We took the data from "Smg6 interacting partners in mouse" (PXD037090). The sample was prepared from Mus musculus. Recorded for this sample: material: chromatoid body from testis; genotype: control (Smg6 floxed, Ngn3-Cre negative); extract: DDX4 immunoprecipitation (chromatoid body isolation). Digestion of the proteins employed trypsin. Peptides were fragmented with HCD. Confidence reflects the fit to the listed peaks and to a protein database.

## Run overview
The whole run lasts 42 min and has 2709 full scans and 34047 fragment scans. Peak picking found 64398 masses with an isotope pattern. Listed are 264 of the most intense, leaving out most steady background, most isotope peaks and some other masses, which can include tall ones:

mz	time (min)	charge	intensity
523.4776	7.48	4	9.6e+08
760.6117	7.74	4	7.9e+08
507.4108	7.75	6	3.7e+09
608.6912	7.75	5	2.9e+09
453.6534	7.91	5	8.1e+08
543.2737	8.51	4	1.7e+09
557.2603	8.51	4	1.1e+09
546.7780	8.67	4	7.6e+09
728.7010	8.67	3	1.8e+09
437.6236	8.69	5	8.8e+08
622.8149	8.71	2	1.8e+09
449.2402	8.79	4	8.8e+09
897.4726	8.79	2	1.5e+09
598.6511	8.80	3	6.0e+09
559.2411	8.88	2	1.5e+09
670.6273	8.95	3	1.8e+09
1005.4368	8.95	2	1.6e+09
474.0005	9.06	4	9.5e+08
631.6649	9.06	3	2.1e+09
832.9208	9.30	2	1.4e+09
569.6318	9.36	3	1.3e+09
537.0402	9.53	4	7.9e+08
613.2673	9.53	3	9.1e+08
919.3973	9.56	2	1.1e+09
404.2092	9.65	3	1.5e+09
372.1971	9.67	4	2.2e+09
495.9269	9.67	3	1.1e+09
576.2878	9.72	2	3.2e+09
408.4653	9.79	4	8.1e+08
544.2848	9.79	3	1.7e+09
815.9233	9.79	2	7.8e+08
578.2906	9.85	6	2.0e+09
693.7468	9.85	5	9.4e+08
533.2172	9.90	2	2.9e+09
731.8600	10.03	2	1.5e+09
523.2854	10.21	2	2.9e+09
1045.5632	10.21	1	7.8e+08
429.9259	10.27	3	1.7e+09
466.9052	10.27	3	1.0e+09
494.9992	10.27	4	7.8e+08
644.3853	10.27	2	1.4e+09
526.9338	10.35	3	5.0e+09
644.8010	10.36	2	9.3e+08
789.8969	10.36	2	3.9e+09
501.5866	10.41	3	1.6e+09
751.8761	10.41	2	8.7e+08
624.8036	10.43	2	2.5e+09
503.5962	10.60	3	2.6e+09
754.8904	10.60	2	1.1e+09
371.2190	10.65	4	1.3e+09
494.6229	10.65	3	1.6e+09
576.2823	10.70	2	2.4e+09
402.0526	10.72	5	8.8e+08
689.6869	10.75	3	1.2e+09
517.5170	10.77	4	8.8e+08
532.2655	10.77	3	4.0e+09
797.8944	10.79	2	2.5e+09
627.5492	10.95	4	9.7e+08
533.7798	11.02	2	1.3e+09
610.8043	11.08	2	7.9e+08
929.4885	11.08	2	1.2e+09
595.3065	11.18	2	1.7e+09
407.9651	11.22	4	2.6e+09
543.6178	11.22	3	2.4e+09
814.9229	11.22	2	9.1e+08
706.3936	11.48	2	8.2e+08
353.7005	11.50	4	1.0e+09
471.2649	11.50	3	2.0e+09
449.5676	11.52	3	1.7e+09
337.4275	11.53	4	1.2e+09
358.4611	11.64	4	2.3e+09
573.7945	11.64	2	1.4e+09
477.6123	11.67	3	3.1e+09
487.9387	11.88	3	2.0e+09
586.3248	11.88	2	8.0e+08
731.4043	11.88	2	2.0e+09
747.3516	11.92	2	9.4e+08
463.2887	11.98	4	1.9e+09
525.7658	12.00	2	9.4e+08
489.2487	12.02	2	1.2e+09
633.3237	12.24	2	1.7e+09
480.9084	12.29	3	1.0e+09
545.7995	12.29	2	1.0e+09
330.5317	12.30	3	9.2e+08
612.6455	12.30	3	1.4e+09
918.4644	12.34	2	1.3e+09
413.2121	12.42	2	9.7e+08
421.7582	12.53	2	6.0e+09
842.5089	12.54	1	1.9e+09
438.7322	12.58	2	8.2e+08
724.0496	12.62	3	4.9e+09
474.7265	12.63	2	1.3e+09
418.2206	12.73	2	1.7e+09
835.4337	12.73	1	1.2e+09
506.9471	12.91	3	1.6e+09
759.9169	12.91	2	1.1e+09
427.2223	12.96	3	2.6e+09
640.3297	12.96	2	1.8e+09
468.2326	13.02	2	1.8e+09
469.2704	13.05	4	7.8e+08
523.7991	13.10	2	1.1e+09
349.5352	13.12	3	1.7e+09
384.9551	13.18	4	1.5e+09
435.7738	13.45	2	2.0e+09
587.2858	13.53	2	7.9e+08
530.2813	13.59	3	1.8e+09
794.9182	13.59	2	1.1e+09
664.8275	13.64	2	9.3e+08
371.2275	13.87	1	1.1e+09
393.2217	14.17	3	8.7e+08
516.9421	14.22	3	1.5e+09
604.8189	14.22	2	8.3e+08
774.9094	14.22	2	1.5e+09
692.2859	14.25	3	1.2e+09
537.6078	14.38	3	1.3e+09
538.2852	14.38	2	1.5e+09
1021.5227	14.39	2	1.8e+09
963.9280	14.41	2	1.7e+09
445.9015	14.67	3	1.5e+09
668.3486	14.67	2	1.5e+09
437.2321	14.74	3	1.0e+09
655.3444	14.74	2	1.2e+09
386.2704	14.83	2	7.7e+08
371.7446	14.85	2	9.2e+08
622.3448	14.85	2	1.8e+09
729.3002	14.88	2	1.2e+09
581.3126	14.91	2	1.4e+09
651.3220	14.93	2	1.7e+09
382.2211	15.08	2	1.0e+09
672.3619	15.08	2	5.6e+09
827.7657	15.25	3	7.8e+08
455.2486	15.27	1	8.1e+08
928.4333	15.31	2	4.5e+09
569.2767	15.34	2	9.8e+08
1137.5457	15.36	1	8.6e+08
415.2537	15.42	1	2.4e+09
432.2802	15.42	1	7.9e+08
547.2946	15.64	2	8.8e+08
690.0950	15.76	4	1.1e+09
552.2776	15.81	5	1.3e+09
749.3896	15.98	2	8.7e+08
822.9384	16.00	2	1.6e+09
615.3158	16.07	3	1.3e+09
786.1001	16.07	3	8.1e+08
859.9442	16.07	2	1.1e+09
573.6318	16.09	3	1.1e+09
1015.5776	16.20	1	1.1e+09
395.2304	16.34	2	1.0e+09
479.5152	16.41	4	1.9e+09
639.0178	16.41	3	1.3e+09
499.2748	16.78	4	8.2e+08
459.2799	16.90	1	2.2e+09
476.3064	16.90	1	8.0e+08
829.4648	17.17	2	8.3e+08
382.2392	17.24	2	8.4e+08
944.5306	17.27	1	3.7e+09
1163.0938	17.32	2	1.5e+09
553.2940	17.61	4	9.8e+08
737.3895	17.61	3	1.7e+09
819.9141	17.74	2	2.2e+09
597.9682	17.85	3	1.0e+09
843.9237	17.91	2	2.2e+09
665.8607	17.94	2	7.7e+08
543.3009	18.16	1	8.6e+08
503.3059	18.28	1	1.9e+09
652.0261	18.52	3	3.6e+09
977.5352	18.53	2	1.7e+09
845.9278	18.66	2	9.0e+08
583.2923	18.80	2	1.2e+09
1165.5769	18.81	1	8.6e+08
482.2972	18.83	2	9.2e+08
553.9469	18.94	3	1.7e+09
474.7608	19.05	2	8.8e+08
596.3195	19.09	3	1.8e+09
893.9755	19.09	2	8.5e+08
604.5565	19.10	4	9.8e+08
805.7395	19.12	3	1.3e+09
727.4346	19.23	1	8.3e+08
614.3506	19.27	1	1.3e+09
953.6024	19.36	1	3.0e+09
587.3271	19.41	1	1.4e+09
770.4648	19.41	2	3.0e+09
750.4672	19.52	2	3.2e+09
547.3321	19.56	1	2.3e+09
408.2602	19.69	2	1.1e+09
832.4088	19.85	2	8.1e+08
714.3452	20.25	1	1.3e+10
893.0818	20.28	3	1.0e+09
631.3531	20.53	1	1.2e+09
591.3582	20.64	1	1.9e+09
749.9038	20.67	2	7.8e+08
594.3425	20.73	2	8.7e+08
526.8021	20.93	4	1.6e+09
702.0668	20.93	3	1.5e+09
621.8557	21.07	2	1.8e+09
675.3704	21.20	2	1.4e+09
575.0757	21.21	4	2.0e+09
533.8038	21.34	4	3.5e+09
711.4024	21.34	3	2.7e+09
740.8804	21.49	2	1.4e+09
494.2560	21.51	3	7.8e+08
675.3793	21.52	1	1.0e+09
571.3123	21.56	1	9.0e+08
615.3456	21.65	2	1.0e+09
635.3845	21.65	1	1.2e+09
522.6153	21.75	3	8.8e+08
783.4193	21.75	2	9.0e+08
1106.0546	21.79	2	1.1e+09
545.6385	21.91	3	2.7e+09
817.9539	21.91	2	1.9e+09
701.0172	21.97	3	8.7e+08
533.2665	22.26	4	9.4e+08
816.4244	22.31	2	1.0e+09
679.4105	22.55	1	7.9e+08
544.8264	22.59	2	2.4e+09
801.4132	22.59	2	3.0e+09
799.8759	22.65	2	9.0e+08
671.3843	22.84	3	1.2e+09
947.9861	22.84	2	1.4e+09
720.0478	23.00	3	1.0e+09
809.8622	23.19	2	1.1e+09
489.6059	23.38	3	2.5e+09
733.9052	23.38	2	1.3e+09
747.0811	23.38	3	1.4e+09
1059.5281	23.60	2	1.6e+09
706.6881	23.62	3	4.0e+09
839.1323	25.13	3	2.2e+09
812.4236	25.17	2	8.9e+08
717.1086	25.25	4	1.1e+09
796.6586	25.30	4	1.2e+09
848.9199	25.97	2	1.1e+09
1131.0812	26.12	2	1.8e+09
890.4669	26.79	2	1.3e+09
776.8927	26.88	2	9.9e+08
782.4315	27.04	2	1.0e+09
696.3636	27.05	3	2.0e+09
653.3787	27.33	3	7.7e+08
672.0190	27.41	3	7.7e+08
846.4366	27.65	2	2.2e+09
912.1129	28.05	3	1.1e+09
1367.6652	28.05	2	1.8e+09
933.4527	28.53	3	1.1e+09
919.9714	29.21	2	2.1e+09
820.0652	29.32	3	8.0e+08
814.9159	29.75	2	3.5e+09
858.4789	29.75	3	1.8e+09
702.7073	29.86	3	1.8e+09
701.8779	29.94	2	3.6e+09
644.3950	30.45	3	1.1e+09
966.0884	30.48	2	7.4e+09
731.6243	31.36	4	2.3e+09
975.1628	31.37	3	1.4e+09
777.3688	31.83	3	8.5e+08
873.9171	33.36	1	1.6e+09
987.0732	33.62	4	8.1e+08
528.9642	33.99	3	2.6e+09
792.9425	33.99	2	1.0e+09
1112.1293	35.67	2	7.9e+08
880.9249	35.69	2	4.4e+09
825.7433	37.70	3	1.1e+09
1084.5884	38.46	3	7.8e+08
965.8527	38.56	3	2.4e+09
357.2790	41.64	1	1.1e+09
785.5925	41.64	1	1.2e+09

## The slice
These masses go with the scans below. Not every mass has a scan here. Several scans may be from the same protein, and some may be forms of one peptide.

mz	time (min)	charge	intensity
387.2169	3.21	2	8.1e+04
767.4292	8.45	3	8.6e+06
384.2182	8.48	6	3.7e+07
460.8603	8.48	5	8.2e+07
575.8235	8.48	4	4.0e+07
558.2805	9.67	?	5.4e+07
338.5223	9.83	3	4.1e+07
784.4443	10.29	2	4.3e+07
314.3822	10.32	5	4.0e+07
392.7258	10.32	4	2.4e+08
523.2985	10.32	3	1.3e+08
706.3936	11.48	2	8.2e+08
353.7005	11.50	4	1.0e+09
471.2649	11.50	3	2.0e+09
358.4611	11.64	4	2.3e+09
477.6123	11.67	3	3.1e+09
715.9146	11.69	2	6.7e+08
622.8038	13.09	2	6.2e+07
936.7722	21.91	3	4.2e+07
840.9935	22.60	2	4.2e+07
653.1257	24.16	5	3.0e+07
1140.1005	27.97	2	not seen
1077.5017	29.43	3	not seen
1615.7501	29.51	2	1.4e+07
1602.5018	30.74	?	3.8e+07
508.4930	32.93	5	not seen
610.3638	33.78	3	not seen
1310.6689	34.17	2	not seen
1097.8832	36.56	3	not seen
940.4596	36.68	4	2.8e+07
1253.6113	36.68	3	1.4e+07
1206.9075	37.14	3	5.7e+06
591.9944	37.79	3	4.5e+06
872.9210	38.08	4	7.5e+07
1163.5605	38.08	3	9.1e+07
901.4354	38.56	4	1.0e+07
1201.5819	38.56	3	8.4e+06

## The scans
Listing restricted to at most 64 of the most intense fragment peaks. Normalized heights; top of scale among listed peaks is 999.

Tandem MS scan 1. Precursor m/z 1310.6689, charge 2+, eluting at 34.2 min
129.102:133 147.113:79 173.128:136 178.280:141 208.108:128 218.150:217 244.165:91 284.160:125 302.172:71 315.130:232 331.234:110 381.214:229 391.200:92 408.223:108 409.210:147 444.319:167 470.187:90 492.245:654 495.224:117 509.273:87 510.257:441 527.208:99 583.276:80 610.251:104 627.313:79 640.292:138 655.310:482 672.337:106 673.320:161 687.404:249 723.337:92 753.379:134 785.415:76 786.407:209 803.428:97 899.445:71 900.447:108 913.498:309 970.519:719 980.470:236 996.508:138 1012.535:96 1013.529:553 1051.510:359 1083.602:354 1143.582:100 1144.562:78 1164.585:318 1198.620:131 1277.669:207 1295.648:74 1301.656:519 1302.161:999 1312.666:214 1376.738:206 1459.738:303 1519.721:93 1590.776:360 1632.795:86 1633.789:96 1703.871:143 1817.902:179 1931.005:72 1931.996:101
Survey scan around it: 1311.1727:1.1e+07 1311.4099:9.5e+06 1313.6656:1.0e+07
Top candidate: QPSITYLNLMFNDIGPEGGELIAK - 0.99
Ion assignments: 147.113 = y1, 218.150 = y2, 331.234 = y3, 444.319 = y4, 687.404 = y7, 913.498 = y9, 970.519 = y10, 1083.602 = y11, 1198.620 = y12, 1312.666 = y13, 1459.738 = y14, 1590.776 = y15, 1703.871 = y16, 1817.902 = y17, 1931.005 = y18, 803.428 = b7, 129.102 = y1-H2O, 1295.648 = y13-NH3, 208.108 = b2-H2O, 408.223 = b4-H2O, 409.210 = b4-NH3, 509.273 = b5-H2O, 510.257 = b5-NH3, 672.337 = b6-H2O, 673.320 = b6-NH3, 785.415 = b7-H2O, 786.407 = b7-NH3, 900.447 = b8-NH3, 1012.535 = b9-H2O, 1013.529 = b9-NH3, 1143.582 = b10-H2O, 1144.562 = b10-NH3, 1519.721 = b13-H2O, 1632.795 = b14-H2O, 1633.789 = b14-NH3, 1301.656 = p-H2O++, 1302.161 = p-NH3++, 284.160 = int. SIT-H2O, 302.172 = int. SIT, 391.200 = int. YLN, 470.187 = int. PEGGE, 492.245 = int. TYLN, 583.276 = int. PEGGEL, 1931.996 = y18 isotope

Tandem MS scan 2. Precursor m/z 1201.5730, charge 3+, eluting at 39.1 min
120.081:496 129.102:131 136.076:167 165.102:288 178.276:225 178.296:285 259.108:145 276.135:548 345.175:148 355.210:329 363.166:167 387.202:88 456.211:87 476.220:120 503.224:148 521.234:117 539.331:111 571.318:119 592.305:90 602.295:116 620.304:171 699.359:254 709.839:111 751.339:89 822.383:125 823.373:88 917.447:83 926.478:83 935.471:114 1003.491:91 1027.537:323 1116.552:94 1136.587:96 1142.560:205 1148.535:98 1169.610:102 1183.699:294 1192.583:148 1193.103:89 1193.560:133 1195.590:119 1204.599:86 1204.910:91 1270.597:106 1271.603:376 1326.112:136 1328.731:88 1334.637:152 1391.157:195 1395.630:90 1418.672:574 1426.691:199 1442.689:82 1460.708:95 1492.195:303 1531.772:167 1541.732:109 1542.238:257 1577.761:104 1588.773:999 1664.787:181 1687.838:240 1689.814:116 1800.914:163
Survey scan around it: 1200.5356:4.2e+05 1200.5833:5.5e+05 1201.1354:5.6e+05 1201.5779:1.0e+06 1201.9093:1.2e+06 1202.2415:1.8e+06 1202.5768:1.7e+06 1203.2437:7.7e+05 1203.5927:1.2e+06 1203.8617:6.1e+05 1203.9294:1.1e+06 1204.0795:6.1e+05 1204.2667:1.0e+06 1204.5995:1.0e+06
Top candidate: FQSSAVMALQEAC(+57.02)ESYLVGLFEDTNLC(+57.02)AIHAK - 0.99
Ion assignments: 355.210 = y3, 539.331 = y5, 699.359 = y6, 926.478 = y8, 1027.537 = y9, 1142.560 = y10, 1271.603 = y11, 1418.672 = y12, 709.839 = y12++, 1531.772 = y13, 1588.773 = y14, 1687.838 = y15, 1800.914 = y16, 1270.597 = y22++, 1334.637 = y23++, 1391.157 = y24++, 1426.691 = y25++, 1492.195 = y26++, 1541.732 = y27++, 276.135 = b2, 363.166 = b3, 521.234 = b5, 620.304 = b6, 751.339 = b7, 822.383 = b8, 935.471 = b9, 1192.583 = b11, 129.102 = y1-H2O, 1326.112 = y23-NH3++, 259.108 = b2-NH3, 503.224 = b5-H2O, 602.295 = b6-H2O, 917.447 = b9-H2O, 592.305 = a6, 1195.590 = p-H2O+++, 345.175 = int. SSAV, 120.081 = imm F, 136.076 = imm Y, 1542.238 = y27++ isotope

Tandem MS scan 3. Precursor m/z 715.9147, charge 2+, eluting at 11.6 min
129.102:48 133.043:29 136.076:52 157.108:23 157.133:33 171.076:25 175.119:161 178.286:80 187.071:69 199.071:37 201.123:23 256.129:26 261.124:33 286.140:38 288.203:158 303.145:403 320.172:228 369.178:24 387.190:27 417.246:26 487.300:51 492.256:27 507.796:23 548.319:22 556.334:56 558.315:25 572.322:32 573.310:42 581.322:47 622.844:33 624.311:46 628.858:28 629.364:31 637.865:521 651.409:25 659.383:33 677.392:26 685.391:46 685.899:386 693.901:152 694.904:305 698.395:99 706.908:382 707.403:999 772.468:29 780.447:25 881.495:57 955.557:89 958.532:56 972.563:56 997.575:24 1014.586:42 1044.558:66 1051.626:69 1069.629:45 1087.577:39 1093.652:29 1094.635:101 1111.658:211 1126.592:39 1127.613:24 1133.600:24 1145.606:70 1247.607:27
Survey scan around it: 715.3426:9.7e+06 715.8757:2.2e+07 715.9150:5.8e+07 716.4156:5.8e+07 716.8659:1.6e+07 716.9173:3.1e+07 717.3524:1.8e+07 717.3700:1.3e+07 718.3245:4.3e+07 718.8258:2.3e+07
Top candidate: YRPGTVALREIR - 0.90
Ion assignments: 175.119 = y1, 288.203 = y2, 417.246 = y3, 1111.658 = y10, 556.334 = y10++, 320.172 = b2, 1014.586 = b9, 507.796 = b9++, 572.322 = b10++, 628.858 = b11++, 157.108 = y1-H2O, 1093.652 = y10-H2O, 1094.635 = y10-NH3, 303.145 = b2-NH3, 1126.592 = b10-NH3, 706.908 = p-H2O++, 707.403 = p-NH3++, 201.123 = int. TV, 256.129 = int. PGT, 136.076 = imm Y, 629.364 = b11++ isotope

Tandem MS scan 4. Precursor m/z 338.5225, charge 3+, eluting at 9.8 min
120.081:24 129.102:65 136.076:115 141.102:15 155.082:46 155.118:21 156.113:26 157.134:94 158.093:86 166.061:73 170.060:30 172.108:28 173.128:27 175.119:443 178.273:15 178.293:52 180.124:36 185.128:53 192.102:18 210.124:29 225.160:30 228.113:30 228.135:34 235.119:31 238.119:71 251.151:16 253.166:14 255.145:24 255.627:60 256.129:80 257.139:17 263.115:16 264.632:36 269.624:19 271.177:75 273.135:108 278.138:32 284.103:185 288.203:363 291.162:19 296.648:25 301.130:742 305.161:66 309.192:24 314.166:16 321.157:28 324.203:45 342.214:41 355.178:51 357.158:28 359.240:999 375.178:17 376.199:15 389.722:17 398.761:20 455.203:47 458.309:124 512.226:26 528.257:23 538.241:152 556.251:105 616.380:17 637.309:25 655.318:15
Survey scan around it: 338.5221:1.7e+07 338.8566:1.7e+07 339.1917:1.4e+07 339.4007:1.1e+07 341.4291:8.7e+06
Top candidate: YHPGTVALR - 0.99
Ion assignments: 175.119 = y1, 288.203 = y2, 359.240 = y3, 180.124 = y3++, 458.309 = y4, 616.380 = y6, 301.130 = b2, 455.203 = b4, 556.251 = b5, 655.318 = b6, 158.093 = y1-NH3, 271.177 = y2-NH3, 342.214 = y3-NH3, 538.241 = b5-H2O, 269.624 = b5-H2O++, 637.309 = b6-H2O, 273.135 = a2, 528.257 = a5, 155.082 = int. PG, 157.134 = int. AL-CO, 185.128 = int. AL, 235.119 = int. HP, 238.119 = int. PGT-H2O, 256.129 = int. PGT, 136.076 = imm Y

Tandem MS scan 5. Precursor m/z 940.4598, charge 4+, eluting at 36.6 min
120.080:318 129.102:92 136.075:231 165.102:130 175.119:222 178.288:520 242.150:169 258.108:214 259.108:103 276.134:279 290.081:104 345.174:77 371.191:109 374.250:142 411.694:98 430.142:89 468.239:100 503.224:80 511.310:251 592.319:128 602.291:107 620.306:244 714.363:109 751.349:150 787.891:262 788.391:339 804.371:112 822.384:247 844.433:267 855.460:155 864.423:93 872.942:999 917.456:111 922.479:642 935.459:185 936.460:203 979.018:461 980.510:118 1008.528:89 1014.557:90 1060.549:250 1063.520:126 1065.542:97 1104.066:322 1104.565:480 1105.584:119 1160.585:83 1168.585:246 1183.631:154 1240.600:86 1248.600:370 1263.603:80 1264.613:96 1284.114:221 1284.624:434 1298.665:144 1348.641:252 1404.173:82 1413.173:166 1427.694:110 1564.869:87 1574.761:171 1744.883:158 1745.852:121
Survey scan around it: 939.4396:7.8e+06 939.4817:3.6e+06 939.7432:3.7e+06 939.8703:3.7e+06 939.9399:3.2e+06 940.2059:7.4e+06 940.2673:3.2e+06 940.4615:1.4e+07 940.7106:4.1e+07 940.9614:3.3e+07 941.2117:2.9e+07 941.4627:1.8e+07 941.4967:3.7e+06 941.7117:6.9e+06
Compared with scan 2, this peptide measures about 156.11 Da heavier. Recurring here: scan 2's b2, b6, b7, b8 and b9. Moved by the same mass: that scan's y3 to 511.310 (y4 here), y6 to 855.460 (y7 here), y9 to 1183.631 (y10 here), y10 to 1298.665 (y11 here), y11 to 1427.694 (y12 here).
Top candidate: FQSSAVMALQEAC(+57.02)ESYLVGLFEDTNLC(+57.02)AIHAKR - 0.90
Ion assignments: 175.119 = y1, 374.250 = y3, 511.310 = y4, 855.460 = y7, 1183.631 = y10, 592.319 = y10++, 1298.665 = y11, 1427.694 = y12, 714.363 = y12++, 1574.761 = y13, 787.891 = y13++, 844.433 = y14++, 1744.883 = y15, 872.942 = y15++, 922.479 = y16++, 979.018 = y17++, 1060.549 = y18++, 1104.066 = y19++, 1168.585 = y20++, 1248.600 = y21++, 1284.114 = y22++, 1348.641 = y23++, 276.134 = b2, 620.306 = b6, 751.349 = b7, 822.384 = b8, 935.459 = b9, 1063.520 = b10, 1263.603 = b12, 864.423 = y15-NH3++, 1404.173 = y24-NH3++, 259.108 = b2-NH3, 503.224 = b5-H2O, 602.291 = b6-H2O, 804.371 = b8-H2O, 917.456 = b9-H2O, 242.150 = int. LQ, 258.108 = int. QE, 290.081 = int. C(+57.02)E, 345.174 = int. SSAV, 371.191 = int. LQE, 120.080 = imm F, 136.075 = imm Y, 788.391 = y13++ isotope, 936.460 = b9 isotope, 1104.565 = y19++ isotope, 1264.613 = b12 isotope, 1284.624 = y22++ isotope

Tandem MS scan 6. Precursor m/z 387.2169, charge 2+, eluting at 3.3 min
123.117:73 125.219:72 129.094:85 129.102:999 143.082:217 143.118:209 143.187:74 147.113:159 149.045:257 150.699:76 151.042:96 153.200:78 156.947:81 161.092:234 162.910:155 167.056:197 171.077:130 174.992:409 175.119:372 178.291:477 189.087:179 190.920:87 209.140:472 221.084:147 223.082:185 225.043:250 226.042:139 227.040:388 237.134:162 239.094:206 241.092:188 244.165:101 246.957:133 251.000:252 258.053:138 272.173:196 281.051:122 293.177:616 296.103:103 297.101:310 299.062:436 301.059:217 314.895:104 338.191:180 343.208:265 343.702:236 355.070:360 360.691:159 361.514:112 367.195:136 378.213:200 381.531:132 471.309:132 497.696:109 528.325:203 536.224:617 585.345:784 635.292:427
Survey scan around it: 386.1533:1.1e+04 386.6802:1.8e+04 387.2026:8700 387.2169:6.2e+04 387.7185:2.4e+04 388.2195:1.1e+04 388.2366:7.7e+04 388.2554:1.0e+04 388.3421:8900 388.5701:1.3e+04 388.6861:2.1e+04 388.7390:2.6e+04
Top candidate: STGGKAPR - 0.99
Ion assignments: 175.119 = y1, 272.173 = y2, 343.208 = y3, 471.309 = y4, 528.325 = y5, 585.345 = y6, 293.177 = y6++, 343.702 = y7++, 189.087 = b2, 171.077 = b2-H2O, 161.092 = a2, 378.213 = p-H2O++

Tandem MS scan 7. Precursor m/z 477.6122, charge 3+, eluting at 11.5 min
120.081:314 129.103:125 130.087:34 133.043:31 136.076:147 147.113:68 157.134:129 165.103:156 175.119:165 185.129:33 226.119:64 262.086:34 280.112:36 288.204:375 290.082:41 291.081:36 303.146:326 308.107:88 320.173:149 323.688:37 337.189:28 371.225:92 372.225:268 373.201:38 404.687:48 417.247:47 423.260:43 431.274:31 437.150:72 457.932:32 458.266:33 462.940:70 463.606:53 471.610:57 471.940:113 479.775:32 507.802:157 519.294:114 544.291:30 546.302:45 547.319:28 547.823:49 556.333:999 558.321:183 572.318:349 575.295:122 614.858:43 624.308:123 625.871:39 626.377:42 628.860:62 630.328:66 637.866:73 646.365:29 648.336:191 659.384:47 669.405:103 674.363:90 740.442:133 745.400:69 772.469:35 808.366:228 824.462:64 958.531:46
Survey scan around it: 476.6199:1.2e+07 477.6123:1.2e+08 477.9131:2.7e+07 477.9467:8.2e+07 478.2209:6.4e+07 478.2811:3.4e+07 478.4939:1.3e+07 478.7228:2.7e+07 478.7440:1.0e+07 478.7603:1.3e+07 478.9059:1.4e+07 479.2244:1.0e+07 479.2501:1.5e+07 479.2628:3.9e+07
Same neutral mass as scan 3, in a different charge state and at about the same time. Recurring here: that scan's b2, b9++, b10++, b11++, y1, y2, y3 and y10++.
Top candidate: YRPGTVALREIR - 0.99
Ion assignments: 175.119 = y1, 288.204 = y2, 417.247 = y3, 556.333 = y10++, 371.225 = y10+++, 423.260 = y11+++, 320.173 = b2, 575.295 = b5, 674.363 = b6, 745.400 = b7, 373.201 = b7++, 507.802 = b9++, 572.318 = b10++, 628.860 = b11++, 669.405 = y5-NH3, 740.442 = y6-NH3, 547.823 = y10-NH3++, 625.871 = y11-NH3++, 303.146 = b2-NH3, 646.365 = a6, 471.610 = p-H2O+++, 471.940 = p-NH3+++, 157.134 = int. AL-CO, 185.129 = int. AL, 136.076 = imm Y, 626.377 = y11-NH3++ isotope

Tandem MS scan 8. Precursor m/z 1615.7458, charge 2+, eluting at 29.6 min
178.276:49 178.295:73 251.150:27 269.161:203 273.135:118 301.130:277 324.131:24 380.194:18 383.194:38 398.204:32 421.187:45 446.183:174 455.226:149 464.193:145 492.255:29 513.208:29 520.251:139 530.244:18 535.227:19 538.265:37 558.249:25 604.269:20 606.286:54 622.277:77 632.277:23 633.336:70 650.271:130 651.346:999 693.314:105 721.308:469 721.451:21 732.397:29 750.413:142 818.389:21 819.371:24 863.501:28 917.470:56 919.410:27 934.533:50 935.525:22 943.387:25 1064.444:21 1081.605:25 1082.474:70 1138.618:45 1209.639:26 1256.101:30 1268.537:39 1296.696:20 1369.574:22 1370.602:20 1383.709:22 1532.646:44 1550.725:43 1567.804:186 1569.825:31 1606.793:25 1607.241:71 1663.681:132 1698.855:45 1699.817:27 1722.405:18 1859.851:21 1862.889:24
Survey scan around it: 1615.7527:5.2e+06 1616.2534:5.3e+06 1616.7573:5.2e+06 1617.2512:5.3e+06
Top candidate: HYYWAPTYGETYMPSSSAGFALVPVGEHL - 0.99
Ion assignments: 269.161 = y2, 398.204 = y3, 455.226 = y4, 651.346 = y6, 750.413 = y7, 863.501 = y8, 934.533 = y9, 1081.605 = y10, 1138.618 = y11, 1296.696 = y13, 1383.709 = y14, 1567.804 = y16, 1698.855 = y17, 301.130 = b2, 464.193 = b3, 650.271 = b4, 721.308 = b5, 919.410 = b7, 1082.474 = b8, 1268.537 = b10, 1369.574 = b11, 1532.646 = b12, 1663.681 = b13, 251.150 = y2-H2O, 380.194 = y3-H2O, 633.336 = y6-H2O, 732.397 = y7-H2O, 446.183 = b3-H2O, 273.135 = a2, 622.277 = a4, 693.314 = a5, 1607.241 = p-NH3++, 324.131 = int. GEH, 383.194 = int. PVGE, 421.187 = int. YWA, 520.251 = int. PVGEH

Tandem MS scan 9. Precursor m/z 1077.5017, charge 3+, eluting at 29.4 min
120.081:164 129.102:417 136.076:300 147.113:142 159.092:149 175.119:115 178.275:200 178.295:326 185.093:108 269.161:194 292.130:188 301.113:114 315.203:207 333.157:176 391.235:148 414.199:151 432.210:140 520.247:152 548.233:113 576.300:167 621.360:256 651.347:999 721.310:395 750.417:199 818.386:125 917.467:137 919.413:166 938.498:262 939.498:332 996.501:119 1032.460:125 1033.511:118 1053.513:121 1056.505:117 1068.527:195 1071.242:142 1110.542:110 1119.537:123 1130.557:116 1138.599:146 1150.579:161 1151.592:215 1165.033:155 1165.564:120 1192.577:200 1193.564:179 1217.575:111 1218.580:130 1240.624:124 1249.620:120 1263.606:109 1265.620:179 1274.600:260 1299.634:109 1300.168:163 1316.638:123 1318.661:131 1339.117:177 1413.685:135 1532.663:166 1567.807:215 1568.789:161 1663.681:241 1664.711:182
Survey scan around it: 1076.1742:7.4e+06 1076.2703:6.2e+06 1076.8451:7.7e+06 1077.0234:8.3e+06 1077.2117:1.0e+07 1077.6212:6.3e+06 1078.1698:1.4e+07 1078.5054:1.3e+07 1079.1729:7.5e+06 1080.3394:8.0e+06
Same neutral mass as scan 8, in a different charge state and at about the same time. Recurring here: that scan's b5, b7, b12, b13, y2, y6, y7 and y16.
Top candidate: HYYWAPTYGETYMPSSSAGFALVPVGEHL - 0.90
Ion assignments: 269.161 = y2, 651.347 = y6, 750.417 = y7, 1567.807 = y16, 721.310 = b5, 919.413 = b7, 1532.663 = b12, 1663.681 = b13, 1339.117 = b24++, 548.233 = int. PTYGE, 120.081 = imm F, 136.076 = imm Y, 159.092 = imm W

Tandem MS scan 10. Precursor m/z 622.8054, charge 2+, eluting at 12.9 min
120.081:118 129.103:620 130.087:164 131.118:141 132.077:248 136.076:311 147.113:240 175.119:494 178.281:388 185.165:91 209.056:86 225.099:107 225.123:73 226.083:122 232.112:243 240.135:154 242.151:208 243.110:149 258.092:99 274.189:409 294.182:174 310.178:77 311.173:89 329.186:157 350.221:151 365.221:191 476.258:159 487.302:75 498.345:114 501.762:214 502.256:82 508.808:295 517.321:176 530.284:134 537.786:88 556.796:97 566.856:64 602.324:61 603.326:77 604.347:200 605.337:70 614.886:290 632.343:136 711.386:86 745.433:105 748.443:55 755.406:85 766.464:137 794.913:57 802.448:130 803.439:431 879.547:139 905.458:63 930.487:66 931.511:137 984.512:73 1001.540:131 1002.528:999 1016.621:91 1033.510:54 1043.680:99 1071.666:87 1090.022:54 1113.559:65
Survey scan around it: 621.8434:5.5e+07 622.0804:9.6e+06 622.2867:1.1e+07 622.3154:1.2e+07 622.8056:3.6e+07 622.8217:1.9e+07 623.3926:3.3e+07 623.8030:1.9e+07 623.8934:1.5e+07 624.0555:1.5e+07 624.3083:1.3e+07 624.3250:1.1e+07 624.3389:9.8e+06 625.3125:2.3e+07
Top candidate: NQPC(+57.02)ISGVDVR - 0.99
Ion assignments: 175.119 = y1, 274.189 = y2, 632.343 = y6, 745.433 = y7, 905.458 = y8, 1002.528 = y9, 501.762 = y9++, 243.110 = b2, 984.512 = y9-H2O, 1113.559 = y10-NH3, 225.099 = b2-H2O, 226.083 = b2-NH3

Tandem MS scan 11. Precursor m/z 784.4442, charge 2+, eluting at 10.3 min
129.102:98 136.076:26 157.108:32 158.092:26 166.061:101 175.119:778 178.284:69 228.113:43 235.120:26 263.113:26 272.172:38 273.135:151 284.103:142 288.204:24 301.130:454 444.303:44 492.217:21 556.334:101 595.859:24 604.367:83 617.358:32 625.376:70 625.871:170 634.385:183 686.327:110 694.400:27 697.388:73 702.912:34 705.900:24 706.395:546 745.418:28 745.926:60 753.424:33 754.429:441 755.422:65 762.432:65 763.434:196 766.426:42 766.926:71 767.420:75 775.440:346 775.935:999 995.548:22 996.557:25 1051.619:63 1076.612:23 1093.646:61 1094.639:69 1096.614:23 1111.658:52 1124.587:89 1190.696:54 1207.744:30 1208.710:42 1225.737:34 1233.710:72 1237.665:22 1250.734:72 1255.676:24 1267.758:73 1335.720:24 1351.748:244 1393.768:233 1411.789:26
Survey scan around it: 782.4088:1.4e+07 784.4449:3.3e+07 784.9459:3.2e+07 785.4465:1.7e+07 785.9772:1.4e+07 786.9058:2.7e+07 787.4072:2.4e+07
Top candidate: YHPGTVALREIRR - 0.99
Ion assignments: 175.119 = y1, 444.303 = y3, 1267.758 = y11, 634.385 = y11++, 702.912 = y12++, 301.130 = b2, 995.548 = b9, 1124.587 = b10, 1237.665 = b11, 1393.768 = b12, 697.388 = b12++, 157.108 = y1-H2O, 158.092 = y1-NH3, 1250.734 = y11-NH3, 625.376 = y11-H2O++, 625.871 = y11-NH3++, 694.400 = y12-NH3++, 273.135 = a2, 775.440 = p-H2O++, 775.935 = p-NH3++, 235.120 = int. HP, 136.076 = imm Y, 996.557 = b9 isotope

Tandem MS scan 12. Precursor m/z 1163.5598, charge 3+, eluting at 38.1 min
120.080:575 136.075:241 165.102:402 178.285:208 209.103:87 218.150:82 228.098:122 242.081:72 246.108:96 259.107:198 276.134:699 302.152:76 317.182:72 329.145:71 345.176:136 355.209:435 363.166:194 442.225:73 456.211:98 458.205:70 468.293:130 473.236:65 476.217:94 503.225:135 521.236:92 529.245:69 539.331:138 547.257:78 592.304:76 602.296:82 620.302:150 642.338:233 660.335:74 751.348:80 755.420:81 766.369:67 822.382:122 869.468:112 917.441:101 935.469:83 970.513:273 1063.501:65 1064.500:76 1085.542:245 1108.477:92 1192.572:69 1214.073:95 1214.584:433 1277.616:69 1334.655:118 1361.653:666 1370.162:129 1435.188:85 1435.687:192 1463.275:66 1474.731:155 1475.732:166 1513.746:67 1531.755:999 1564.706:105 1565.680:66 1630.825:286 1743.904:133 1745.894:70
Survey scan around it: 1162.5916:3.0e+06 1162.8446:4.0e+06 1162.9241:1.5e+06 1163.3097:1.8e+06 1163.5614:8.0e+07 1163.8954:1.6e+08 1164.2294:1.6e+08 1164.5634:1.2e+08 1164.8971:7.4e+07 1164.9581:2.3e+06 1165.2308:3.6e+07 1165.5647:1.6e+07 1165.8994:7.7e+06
Against scan 2, this peptide measures about 114.04 Da lighter. The peaks in common include that scan's b5, b6, b7, b8, b9, b11, y3 and y5. Shifted by that mass, divided by the ion's charge: that scan's y14 to 1474.731 (y13 here), y26++ to 1435.188.
Top candidate: FQSSAVMALQEACESYLVGLFEDTNLCAIHAK - 0.99
Ion assignments: 218.150 = y2, 355.209 = y3, 468.293 = y4, 539.331 = y5, 642.338 = y6, 755.420 = y7, 869.468 = y8, 970.513 = y9, 1085.542 = y10, 1214.584 = y11, 1361.653 = y12, 1474.731 = y13, 1531.755 = y14, 1630.825 = y15, 1743.904 = y16, 1435.188 = y26++, 276.134 = b2, 363.166 = b3, 521.236 = b5, 620.302 = b6, 751.348 = b7, 822.382 = b8, 935.469 = b9, 1192.572 = b11, 1513.746 = y14-H2O, 259.107 = b2-NH3, 503.225 = b5-H2O, 602.296 = b6-H2O, 209.103 = int. HA, 228.098 = int. SSA-H2O, 246.108 = int. SSA, 302.152 = int. AVM, 329.145 = int. QEA, 345.176 = int. SSAV, 120.080 = imm F, 136.075 = imm Y, 1435.687 = y26++ isotope, 1475.732 = y13 isotope

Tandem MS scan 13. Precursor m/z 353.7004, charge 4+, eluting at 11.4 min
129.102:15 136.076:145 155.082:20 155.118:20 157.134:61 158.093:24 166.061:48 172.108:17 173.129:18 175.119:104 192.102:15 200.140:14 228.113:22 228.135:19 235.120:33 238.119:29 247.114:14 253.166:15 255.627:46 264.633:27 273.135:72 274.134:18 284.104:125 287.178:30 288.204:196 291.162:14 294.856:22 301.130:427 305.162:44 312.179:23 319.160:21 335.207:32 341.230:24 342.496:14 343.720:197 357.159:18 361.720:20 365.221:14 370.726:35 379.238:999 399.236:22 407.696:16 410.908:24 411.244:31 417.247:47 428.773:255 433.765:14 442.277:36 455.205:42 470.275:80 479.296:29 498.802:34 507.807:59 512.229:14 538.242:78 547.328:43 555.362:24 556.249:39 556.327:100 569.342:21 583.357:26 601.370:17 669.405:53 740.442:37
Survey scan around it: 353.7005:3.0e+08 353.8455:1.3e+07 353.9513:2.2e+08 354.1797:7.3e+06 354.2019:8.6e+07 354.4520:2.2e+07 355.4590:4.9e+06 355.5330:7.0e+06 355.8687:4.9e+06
Against scan 11, the neutral mass is about 156.10 Da lighter. Shared peaks include scan 11's b2 and y1. Moved by the same mass: scan 11's y3 to 288.204 (y2 here).
Top candidate: YHPGTVALREIR - 0.99
Ion assignments: 175.119 = y1, 288.204 = y2, 417.247 = y3, 287.178 = y4++, 343.720 = y5++, 379.238 = y6++, 428.773 = y7++, 479.296 = y8++, 507.807 = y9++, 301.130 = b2, 455.205 = b4, 556.249 = b5, 158.093 = y1-NH3, 399.236 = y3-H2O, 669.405 = y5-NH3, 335.207 = y5-NH3++, 740.442 = y6-NH3, 370.726 = y6-NH3++, 498.802 = y9-H2O++, 547.328 = y10-H2O++, 538.242 = b5-H2O, 319.160 = b6-H2O++, 273.135 = a2, 155.082 = int. PG, 235.120 = int. HP, 341.230 = int. ALR, 470.275 = int. ALRE, 136.076 = imm Y

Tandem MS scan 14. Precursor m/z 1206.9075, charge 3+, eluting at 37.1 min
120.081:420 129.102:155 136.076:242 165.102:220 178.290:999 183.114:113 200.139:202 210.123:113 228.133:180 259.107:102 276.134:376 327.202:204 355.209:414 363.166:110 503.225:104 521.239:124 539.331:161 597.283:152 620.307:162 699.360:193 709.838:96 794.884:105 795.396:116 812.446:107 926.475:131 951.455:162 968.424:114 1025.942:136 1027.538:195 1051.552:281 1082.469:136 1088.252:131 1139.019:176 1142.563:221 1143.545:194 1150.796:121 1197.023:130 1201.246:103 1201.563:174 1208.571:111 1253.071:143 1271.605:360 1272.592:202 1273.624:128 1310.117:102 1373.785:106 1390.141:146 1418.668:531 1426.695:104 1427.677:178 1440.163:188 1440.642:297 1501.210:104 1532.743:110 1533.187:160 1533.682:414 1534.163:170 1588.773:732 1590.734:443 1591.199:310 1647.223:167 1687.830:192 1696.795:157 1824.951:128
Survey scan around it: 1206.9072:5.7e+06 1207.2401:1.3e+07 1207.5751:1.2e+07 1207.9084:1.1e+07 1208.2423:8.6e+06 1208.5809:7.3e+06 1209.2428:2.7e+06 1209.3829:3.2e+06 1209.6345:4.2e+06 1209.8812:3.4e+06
Relative to scan 2, the neutral mass is about 16.00 Da heavier. Recurring here: that scan's y9, y10, y11, y12, y12++, y14, y15 and y25++. Moved by the same mass: that scan's b9 to 951.455, b11 to 1208.571.
Top candidate: FQSSAVM(+15.99)ALQEAC(+57.02)ESYLVGLFEDTNLC(+57.02)AIHAK - 0.99
Ion assignments: 355.209 = y3, 539.331 = y5, 699.360 = y6, 812.446 = y7, 926.475 = y8, 1027.538 = y9, 1142.563 = y10, 1271.605 = y11, 1418.668 = y12, 709.838 = y12++, 1588.773 = y14, 794.884 = y14++, 1687.830 = y15, 1426.695 = y25++, 276.134 = b2, 363.166 = b3, 521.239 = b5, 620.307 = b6, 951.455 = b9, 1208.571 = b11, 129.102 = y1-H2O, 200.139 = y2-H2O, 259.107 = b2-NH3, 503.225 = b5-H2O, 1201.246 = p-NH3+++, 228.133 = int. NL, 120.081 = imm F, 136.076 = imm Y

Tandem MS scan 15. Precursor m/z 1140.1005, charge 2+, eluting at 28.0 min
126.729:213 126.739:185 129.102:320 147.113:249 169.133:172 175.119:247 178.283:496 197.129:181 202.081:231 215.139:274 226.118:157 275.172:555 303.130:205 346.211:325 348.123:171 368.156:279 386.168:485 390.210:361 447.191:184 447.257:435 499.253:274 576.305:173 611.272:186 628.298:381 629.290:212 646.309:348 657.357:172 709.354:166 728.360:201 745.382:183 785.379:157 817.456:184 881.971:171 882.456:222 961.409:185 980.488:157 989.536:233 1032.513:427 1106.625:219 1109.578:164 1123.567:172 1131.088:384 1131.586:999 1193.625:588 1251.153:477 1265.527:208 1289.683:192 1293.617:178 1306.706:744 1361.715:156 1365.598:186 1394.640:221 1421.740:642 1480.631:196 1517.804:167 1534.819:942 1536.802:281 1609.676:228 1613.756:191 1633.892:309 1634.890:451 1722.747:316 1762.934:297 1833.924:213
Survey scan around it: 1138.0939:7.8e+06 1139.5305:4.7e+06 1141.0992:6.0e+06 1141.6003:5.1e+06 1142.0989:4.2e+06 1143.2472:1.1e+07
Top candidate: SNTTLEVLDLSFNRIETAGAK - 0.99
Ion assignments: 147.113 = y1, 275.172 = y3, 346.211 = y4, 447.257 = y5, 576.305 = y6, 1193.625 = y11, 1306.706 = y12, 1421.740 = y13, 1534.819 = y14, 1633.892 = y15, 817.456 = y15++, 1762.934 = y16, 881.971 = y16++, 202.081 = b2, 303.130 = b3, 646.309 = b6, 745.382 = b7, 129.102 = y1-H2O, 1289.683 = y12-NH3, 1517.804 = y14-NH3, 386.168 = b4-H2O, 499.253 = b5-H2O, 628.298 = b6-H2O, 629.290 = b6-NH3, 728.360 = b7-NH3, 1131.088 = p-H2O++, 1131.586 = p-NH3++, 197.129 = int. TL-H2O, 215.139 = int. TL, 1634.890 = y15 isotope

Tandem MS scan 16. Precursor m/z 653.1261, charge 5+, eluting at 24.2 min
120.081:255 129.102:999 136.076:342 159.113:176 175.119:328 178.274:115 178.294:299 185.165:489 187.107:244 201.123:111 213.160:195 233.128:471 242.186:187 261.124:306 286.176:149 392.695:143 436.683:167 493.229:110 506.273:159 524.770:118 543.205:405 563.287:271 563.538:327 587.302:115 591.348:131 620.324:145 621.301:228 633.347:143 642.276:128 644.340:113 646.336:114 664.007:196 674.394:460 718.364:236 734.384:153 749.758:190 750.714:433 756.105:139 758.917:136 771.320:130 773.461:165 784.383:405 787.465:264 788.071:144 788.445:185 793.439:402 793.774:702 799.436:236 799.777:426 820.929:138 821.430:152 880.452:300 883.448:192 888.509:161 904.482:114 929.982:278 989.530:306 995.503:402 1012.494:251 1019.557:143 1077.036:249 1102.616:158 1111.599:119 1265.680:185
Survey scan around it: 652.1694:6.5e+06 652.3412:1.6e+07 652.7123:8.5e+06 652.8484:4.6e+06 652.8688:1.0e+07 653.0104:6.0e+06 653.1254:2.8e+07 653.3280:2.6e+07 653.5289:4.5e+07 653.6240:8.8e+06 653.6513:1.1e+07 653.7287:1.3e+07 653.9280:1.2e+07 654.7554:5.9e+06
Top candidate: LKPDNTDVEPYMVDEHIYLSEVSNGLKR - 0.99
Ion assignments: 175.119 = y1, 674.394 = y6, 773.461 = y7, 989.530 = y9, 1102.616 = y10, 1265.680 = y11, 633.347 = y11++, 880.452 = y15++, 587.302 = y15+++, 929.982 = y16++, 620.324 = y16+++, 995.503 = y17++, 664.007 = y17+++, 1077.036 = y18++, 718.364 = y18+++, 750.714 = y19+++, 242.186 = b2, 784.383 = b7, 392.695 = b7++, 883.448 = b8, 1012.494 = b9, 493.229 = int. YLSE, 543.205 = int. PDNTD, 642.276 = int. PDNTDV, 136.076 = imm Y

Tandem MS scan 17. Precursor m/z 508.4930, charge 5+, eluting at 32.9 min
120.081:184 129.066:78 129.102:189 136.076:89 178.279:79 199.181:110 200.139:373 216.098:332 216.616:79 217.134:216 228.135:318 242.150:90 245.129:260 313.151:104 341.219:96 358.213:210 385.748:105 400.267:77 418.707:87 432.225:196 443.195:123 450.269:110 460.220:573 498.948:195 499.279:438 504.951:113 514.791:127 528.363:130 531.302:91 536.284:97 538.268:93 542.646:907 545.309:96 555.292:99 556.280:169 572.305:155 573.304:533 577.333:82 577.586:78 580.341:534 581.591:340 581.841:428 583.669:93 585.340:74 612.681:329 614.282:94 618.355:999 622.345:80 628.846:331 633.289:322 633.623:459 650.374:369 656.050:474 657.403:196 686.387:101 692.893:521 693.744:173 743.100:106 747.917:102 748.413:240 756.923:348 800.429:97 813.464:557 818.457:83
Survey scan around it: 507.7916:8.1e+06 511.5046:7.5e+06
Top candidate: TNPFILNILQKLDEEIEKRPK - 0.99
Ion assignments: 400.267 = y3, 528.363 = y4, 657.403 = y5, 385.748 = y6++, 450.269 = y7++, 514.791 = y8++, 572.305 = y9++, 628.846 = y10++, 692.893 = y11++, 756.923 = y12++, 504.951 = y12+++, 813.464 = y13++, 542.646 = y13+++, 580.341 = y14+++, 618.355 = y15+++, 656.050 = y16+++, 693.744 = y17+++, 216.098 = b2, 313.151 = b3, 460.220 = b4, 573.304 = b5, 686.387 = b6, 800.429 = b7, 129.102 = y1-H2O, 747.917 = y12-H2O++, 748.413 = y12-NH3++, 443.195 = b4-NH3, 555.292 = b5-H2O, 556.280 = b5-NH3, 432.225 = a4, 545.309 = a5, 200.139 = int. LN-CO, 217.134 = int. PF-CO, 228.135 = int. LN, 242.150 = int. LQ, 245.129 = int. PF, 341.219 = int. ILN, 358.213 = int. PFI, 585.340 = int. PFILN, 120.081 = imm F

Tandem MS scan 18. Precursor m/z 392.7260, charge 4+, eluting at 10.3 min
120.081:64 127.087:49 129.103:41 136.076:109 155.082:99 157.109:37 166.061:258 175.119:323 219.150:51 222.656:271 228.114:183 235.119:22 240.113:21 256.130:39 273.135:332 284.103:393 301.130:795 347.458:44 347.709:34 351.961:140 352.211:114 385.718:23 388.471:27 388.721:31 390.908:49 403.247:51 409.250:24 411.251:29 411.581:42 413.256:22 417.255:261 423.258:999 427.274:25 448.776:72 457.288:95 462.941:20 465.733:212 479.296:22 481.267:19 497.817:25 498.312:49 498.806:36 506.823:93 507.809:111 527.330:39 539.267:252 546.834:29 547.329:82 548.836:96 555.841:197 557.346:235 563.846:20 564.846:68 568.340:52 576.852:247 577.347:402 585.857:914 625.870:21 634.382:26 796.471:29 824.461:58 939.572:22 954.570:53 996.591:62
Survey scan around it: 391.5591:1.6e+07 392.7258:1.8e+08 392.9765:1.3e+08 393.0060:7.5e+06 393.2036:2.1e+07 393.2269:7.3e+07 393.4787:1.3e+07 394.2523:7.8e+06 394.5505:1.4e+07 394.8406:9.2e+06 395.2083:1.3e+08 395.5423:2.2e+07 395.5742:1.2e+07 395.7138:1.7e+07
The same neutral mass as scan 11, at another charge and at about the same time. The peaks in common include scan 11's b2, y1 and y11++.
Top candidate: YHPGTVALREIRR - 0.99
Ion assignments: 175.119 = y1, 222.656 = y3++, 457.288 = y7++, 506.823 = y8++, 557.346 = y9++, 585.857 = y10++, 390.908 = y10+++, 634.382 = y11++, 423.258 = y11+++, 351.961 = y12++++, 301.130 = b2, 157.109 = y1-H2O, 427.274 = y3-NH3, 413.256 = y6-NH3++, 448.776 = y7-NH3++, 497.817 = y8-H2O++, 498.312 = y8-NH3++, 548.836 = y9-NH3++, 576.852 = y10-H2O++, 577.347 = y10-NH3++, 625.870 = y11-NH3++, 273.135 = a2, 388.471 = p-NH3++++, 127.087 = int. PG-CO, 155.082 = int. PG, 235.119 = int. HP, 256.130 = int. PGT, 136.076 = imm Y, 352.211 = y12++++ isotope, 388.721 = p-NH3++++ isotope

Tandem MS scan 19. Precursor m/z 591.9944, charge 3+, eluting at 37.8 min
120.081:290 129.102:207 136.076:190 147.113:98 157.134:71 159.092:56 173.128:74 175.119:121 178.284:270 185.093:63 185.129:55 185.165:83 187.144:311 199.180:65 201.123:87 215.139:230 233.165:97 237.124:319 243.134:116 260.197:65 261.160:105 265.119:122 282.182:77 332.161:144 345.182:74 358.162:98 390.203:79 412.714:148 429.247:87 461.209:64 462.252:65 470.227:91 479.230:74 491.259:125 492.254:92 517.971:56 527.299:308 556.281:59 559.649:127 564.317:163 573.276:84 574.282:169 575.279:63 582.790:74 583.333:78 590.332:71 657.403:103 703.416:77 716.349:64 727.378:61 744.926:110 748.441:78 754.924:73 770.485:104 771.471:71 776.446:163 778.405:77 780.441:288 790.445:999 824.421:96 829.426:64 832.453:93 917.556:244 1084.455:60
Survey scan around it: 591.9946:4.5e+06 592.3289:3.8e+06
Top candidate: (+42.01)-SEVTKELLELVWGTK - 0.90
Ion assignments: 147.113 = y1, 491.259 = y4, 590.332 = y5, 703.416 = y6, 832.453 = y7, 358.162 = b3, 716.349 = b6, 829.426 = b7, 129.102 = y1-H2O, 159.092 = imm W

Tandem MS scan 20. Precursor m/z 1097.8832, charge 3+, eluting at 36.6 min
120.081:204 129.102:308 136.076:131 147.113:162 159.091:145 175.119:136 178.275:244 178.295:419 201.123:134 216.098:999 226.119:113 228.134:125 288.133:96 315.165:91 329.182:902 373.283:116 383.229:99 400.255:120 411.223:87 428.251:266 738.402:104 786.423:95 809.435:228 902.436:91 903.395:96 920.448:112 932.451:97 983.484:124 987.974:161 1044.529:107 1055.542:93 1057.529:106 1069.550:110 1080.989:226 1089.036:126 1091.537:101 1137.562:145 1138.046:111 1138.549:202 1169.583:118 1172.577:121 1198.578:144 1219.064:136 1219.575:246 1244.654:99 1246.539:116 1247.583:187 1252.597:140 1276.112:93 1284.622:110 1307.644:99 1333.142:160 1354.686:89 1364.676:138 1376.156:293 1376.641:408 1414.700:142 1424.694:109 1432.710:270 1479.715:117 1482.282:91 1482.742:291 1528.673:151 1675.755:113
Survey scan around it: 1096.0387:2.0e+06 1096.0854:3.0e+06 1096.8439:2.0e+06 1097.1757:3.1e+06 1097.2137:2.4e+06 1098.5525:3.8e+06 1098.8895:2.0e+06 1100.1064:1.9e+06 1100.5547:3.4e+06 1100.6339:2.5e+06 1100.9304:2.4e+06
Top candidate: TNLVLSNIYIWGNKFDEDTC(+57.02)VAYSDLIK - 0.99
Ion assignments: 147.113 = y1, 373.283 = y3, 738.402 = y6, 809.435 = y7, 1169.583 = y10, 1284.622 = y11, 1528.673 = y13, 1675.755 = y14, 902.436 = y15++, 987.974 = y17++, 1080.989 = y18++, 1137.562 = y19++, 1219.064 = y20++, 1376.156 = y23++, 1432.710 = y24++, 216.098 = b2, 329.182 = b3, 428.251 = b4, 129.102 = y1-H2O, 411.223 = b4-NH3, 400.255 = a4, 201.123 = int. LS, 228.134 = int. NL, 315.165 = int. LSN, 120.081 = imm F, 136.076 = imm Y, 159.091 = imm W, 1219.575 = y20++ isotope

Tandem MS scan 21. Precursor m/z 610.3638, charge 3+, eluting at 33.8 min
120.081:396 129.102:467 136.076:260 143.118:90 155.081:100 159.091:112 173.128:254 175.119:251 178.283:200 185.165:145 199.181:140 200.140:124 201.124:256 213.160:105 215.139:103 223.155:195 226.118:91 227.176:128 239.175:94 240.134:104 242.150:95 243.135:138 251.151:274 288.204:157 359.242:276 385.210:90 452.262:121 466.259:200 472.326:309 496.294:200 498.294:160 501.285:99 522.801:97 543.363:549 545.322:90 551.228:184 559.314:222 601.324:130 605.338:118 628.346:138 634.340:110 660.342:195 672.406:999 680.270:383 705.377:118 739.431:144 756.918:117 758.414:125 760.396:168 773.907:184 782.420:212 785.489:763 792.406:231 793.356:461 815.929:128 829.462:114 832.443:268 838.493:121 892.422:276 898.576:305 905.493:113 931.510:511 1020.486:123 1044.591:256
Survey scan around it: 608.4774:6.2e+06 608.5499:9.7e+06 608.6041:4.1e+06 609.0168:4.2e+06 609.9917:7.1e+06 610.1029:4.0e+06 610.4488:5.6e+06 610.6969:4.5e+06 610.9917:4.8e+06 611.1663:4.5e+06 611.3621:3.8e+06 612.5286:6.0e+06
Top candidate: VKC(+57.02)IPYAVLLEALALR - 0.99
Ion assignments: 175.119 = y1, 288.204 = y2, 359.242 = y3, 472.326 = y4, 543.363 = y5, 672.406 = y6, 785.489 = y7, 898.576 = y8, 501.285 = b4, 251.151 = b4++, 832.443 = b7, 931.510 = b8, 466.259 = b8++, 1044.591 = b9, 522.801 = b9++, 185.165 = int. VL-CO, 199.181 = int. LL-CO, 213.160 = int. VL, 215.139 = int. LE-CO, 227.176 = int. LL, 243.135 = int. LE, 385.210 = int. EALA, 136.076 = imm Y

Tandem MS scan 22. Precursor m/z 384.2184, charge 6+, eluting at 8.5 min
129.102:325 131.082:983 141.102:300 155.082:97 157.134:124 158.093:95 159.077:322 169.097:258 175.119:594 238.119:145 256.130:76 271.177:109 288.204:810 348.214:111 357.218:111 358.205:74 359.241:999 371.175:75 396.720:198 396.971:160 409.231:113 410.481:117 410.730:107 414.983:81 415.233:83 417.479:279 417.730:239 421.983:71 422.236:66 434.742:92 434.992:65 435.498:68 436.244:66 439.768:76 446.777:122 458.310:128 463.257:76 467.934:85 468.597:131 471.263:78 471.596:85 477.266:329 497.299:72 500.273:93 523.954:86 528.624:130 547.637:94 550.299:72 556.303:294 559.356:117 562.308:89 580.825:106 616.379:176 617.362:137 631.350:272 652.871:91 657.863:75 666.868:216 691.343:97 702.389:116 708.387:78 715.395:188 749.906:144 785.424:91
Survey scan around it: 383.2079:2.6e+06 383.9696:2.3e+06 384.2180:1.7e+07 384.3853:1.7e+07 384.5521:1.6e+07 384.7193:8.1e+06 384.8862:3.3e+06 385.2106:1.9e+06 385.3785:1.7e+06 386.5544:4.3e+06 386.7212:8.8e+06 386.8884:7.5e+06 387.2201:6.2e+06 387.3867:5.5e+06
Against scan 4, the neutral mass is about 1286.72 Da heavier. Recurring here: that scan's y1, y2, y3, y4 and y6.
Top candidate: SAPATGGVKKPHRYHPGTVALR - 0.99
Ion assignments: 175.119 = y1, 288.204 = y2, 359.241 = y3, 458.310 = y4, 559.356 = y5, 616.379 = y6, 357.218 = y7++, 436.244 = y11+++, 702.389 = y12++, 468.597 = y12+++, 159.077 = b2, 256.130 = b3, 562.308 = b16+++, 158.093 = y1-NH3, 271.177 = y2-NH3, 348.214 = y7-H2O++, 238.119 = b3-H2O, 785.424 = b15-H2O++, 131.082 = a2, 141.102 = int. AP-CO, 155.082 = int. PG, 169.097 = int. AP, 691.343 = int. PHRYH

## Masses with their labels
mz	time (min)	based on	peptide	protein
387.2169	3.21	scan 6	STGGKAPR	H3-3a (or a close relative)
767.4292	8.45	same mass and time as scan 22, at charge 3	SAPATGGVKKPHRYHPGTVALR	a variant or close relative of H3-3a
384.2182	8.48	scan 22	SAPATGGVKKPHRYHPGTVALR	a variant or close relative of H3-3a
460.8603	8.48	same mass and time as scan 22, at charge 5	SAPATGGVKKPHRYHPGTVALR	a variant or close relative of H3-3a
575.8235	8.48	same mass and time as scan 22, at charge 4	SAPATGGVKKPHRYHPGTVALR	a variant or close relative of H3-3a
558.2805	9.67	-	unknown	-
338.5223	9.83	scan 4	YHPGTVALR	a variant or close relative of H3-3a
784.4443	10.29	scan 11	YHPGTVALREIRR	a variant or close relative of H3-3a
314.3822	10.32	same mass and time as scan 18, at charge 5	YHPGTVALREIRR	a variant or close relative of H3-3a
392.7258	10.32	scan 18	YHPGTVALREIRR	a variant or close relative of H3-3a
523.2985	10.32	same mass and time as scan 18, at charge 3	YHPGTVALREIRR	a variant or close relative of H3-3a
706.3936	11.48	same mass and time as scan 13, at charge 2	YHPGTVALREIR	a variant or close relative of H3-3a
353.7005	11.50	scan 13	YHPGTVALREIR	a variant or close relative of H3-3a
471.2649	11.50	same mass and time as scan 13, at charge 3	YHPGTVALREIR	a variant or close relative of H3-3a
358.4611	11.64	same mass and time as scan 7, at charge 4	YRPGTVALREIR	H3-3a (or a close relative)
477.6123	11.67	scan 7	YRPGTVALREIR	H3-3a (or a close relative)
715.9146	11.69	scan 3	YRPGTVALREIR	H3-3a (or a close relative)
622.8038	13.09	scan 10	NQPC(+57.02)ISGVDVR	Lrrc34
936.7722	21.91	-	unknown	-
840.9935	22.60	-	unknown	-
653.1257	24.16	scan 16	LKPDNTDVEPYMVDEHIYLSEVSNGLKR	Lrrc34
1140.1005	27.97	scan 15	SNTTLEVLDLSFNRIETAGAK	Lrrc34
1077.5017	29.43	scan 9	HYYWAPTYGETYMPSSSAGFALVPVGEHL	Lrrc34
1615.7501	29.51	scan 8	HYYWAPTYGETYMPSSSAGFALVPVGEHL	Lrrc34
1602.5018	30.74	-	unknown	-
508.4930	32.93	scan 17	TNPFILNILQKLDEEIEKRPK	Lrrc34
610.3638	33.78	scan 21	VKC(+57.02)IPYAVLLEALALR	Cops7a
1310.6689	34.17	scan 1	QPSITYLNLMFNDIGPEGGELIAK	Lrrc34
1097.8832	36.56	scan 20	TNLVLSNIYIWGNKFDEDTC(+57.02)VAYSDLIK	Lrrc34
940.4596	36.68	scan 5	FQSSAVMALQEAC(+57.02)ESYLVGLFEDTNLC(+57.02)AIHAKR	a variant or close relative of H3-3a
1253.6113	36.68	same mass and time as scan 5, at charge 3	FQSSAVMALQEAC(+57.02)ESYLVGLFEDTNLC(+57.02)AIHAKR	a variant or close relative of H3-3a
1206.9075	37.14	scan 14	FQSSAVM(+15.99)ALQEAC(+57.02)ESYLVGLFEDTNLC(+57.02)AIHAK	a variant or close relative of H3-3a
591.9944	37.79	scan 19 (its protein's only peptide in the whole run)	(+42.01)-SEVTKELLELVWGTK	Mindy3 (rests on one peptide)
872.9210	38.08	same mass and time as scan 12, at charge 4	FQSSAVMALQEACESYLVGLFEDTNLCAIHAK	a variant or close relative of H3-3a
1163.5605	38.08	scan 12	FQSSAVMALQEACESYLVGLFEDTNLCAIHAK	a variant or close relative of H3-3a
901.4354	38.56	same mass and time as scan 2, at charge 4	FQSSAVMALQEAC(+57.02)ESYLVGLFEDTNLC(+57.02)AIHAK	a variant or close relative of H3-3a
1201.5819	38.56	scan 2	FQSSAVMALQEAC(+57.02)ESYLVGLFEDTNLC(+57.02)AIHAK	a variant or close relative of H3-3a

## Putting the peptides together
- Scans 1, 8, 9, 10, 15, 16, 17 and 20: 7 peptides of Leucine-rich repeat-containing protein 34 (Lrrc34, Q9DAM1). These scans cover residues 19-39, 72-82, 101-124, 271-291, 328-355 and 359-415 of its 415 residues.
- Scans 2, 3, 4, 5, 6, 7, 11, 12, 13, 14, 18 and 22: 8 peptides of Histone H3.3 (H3-3a, P84244) or of its close relatives.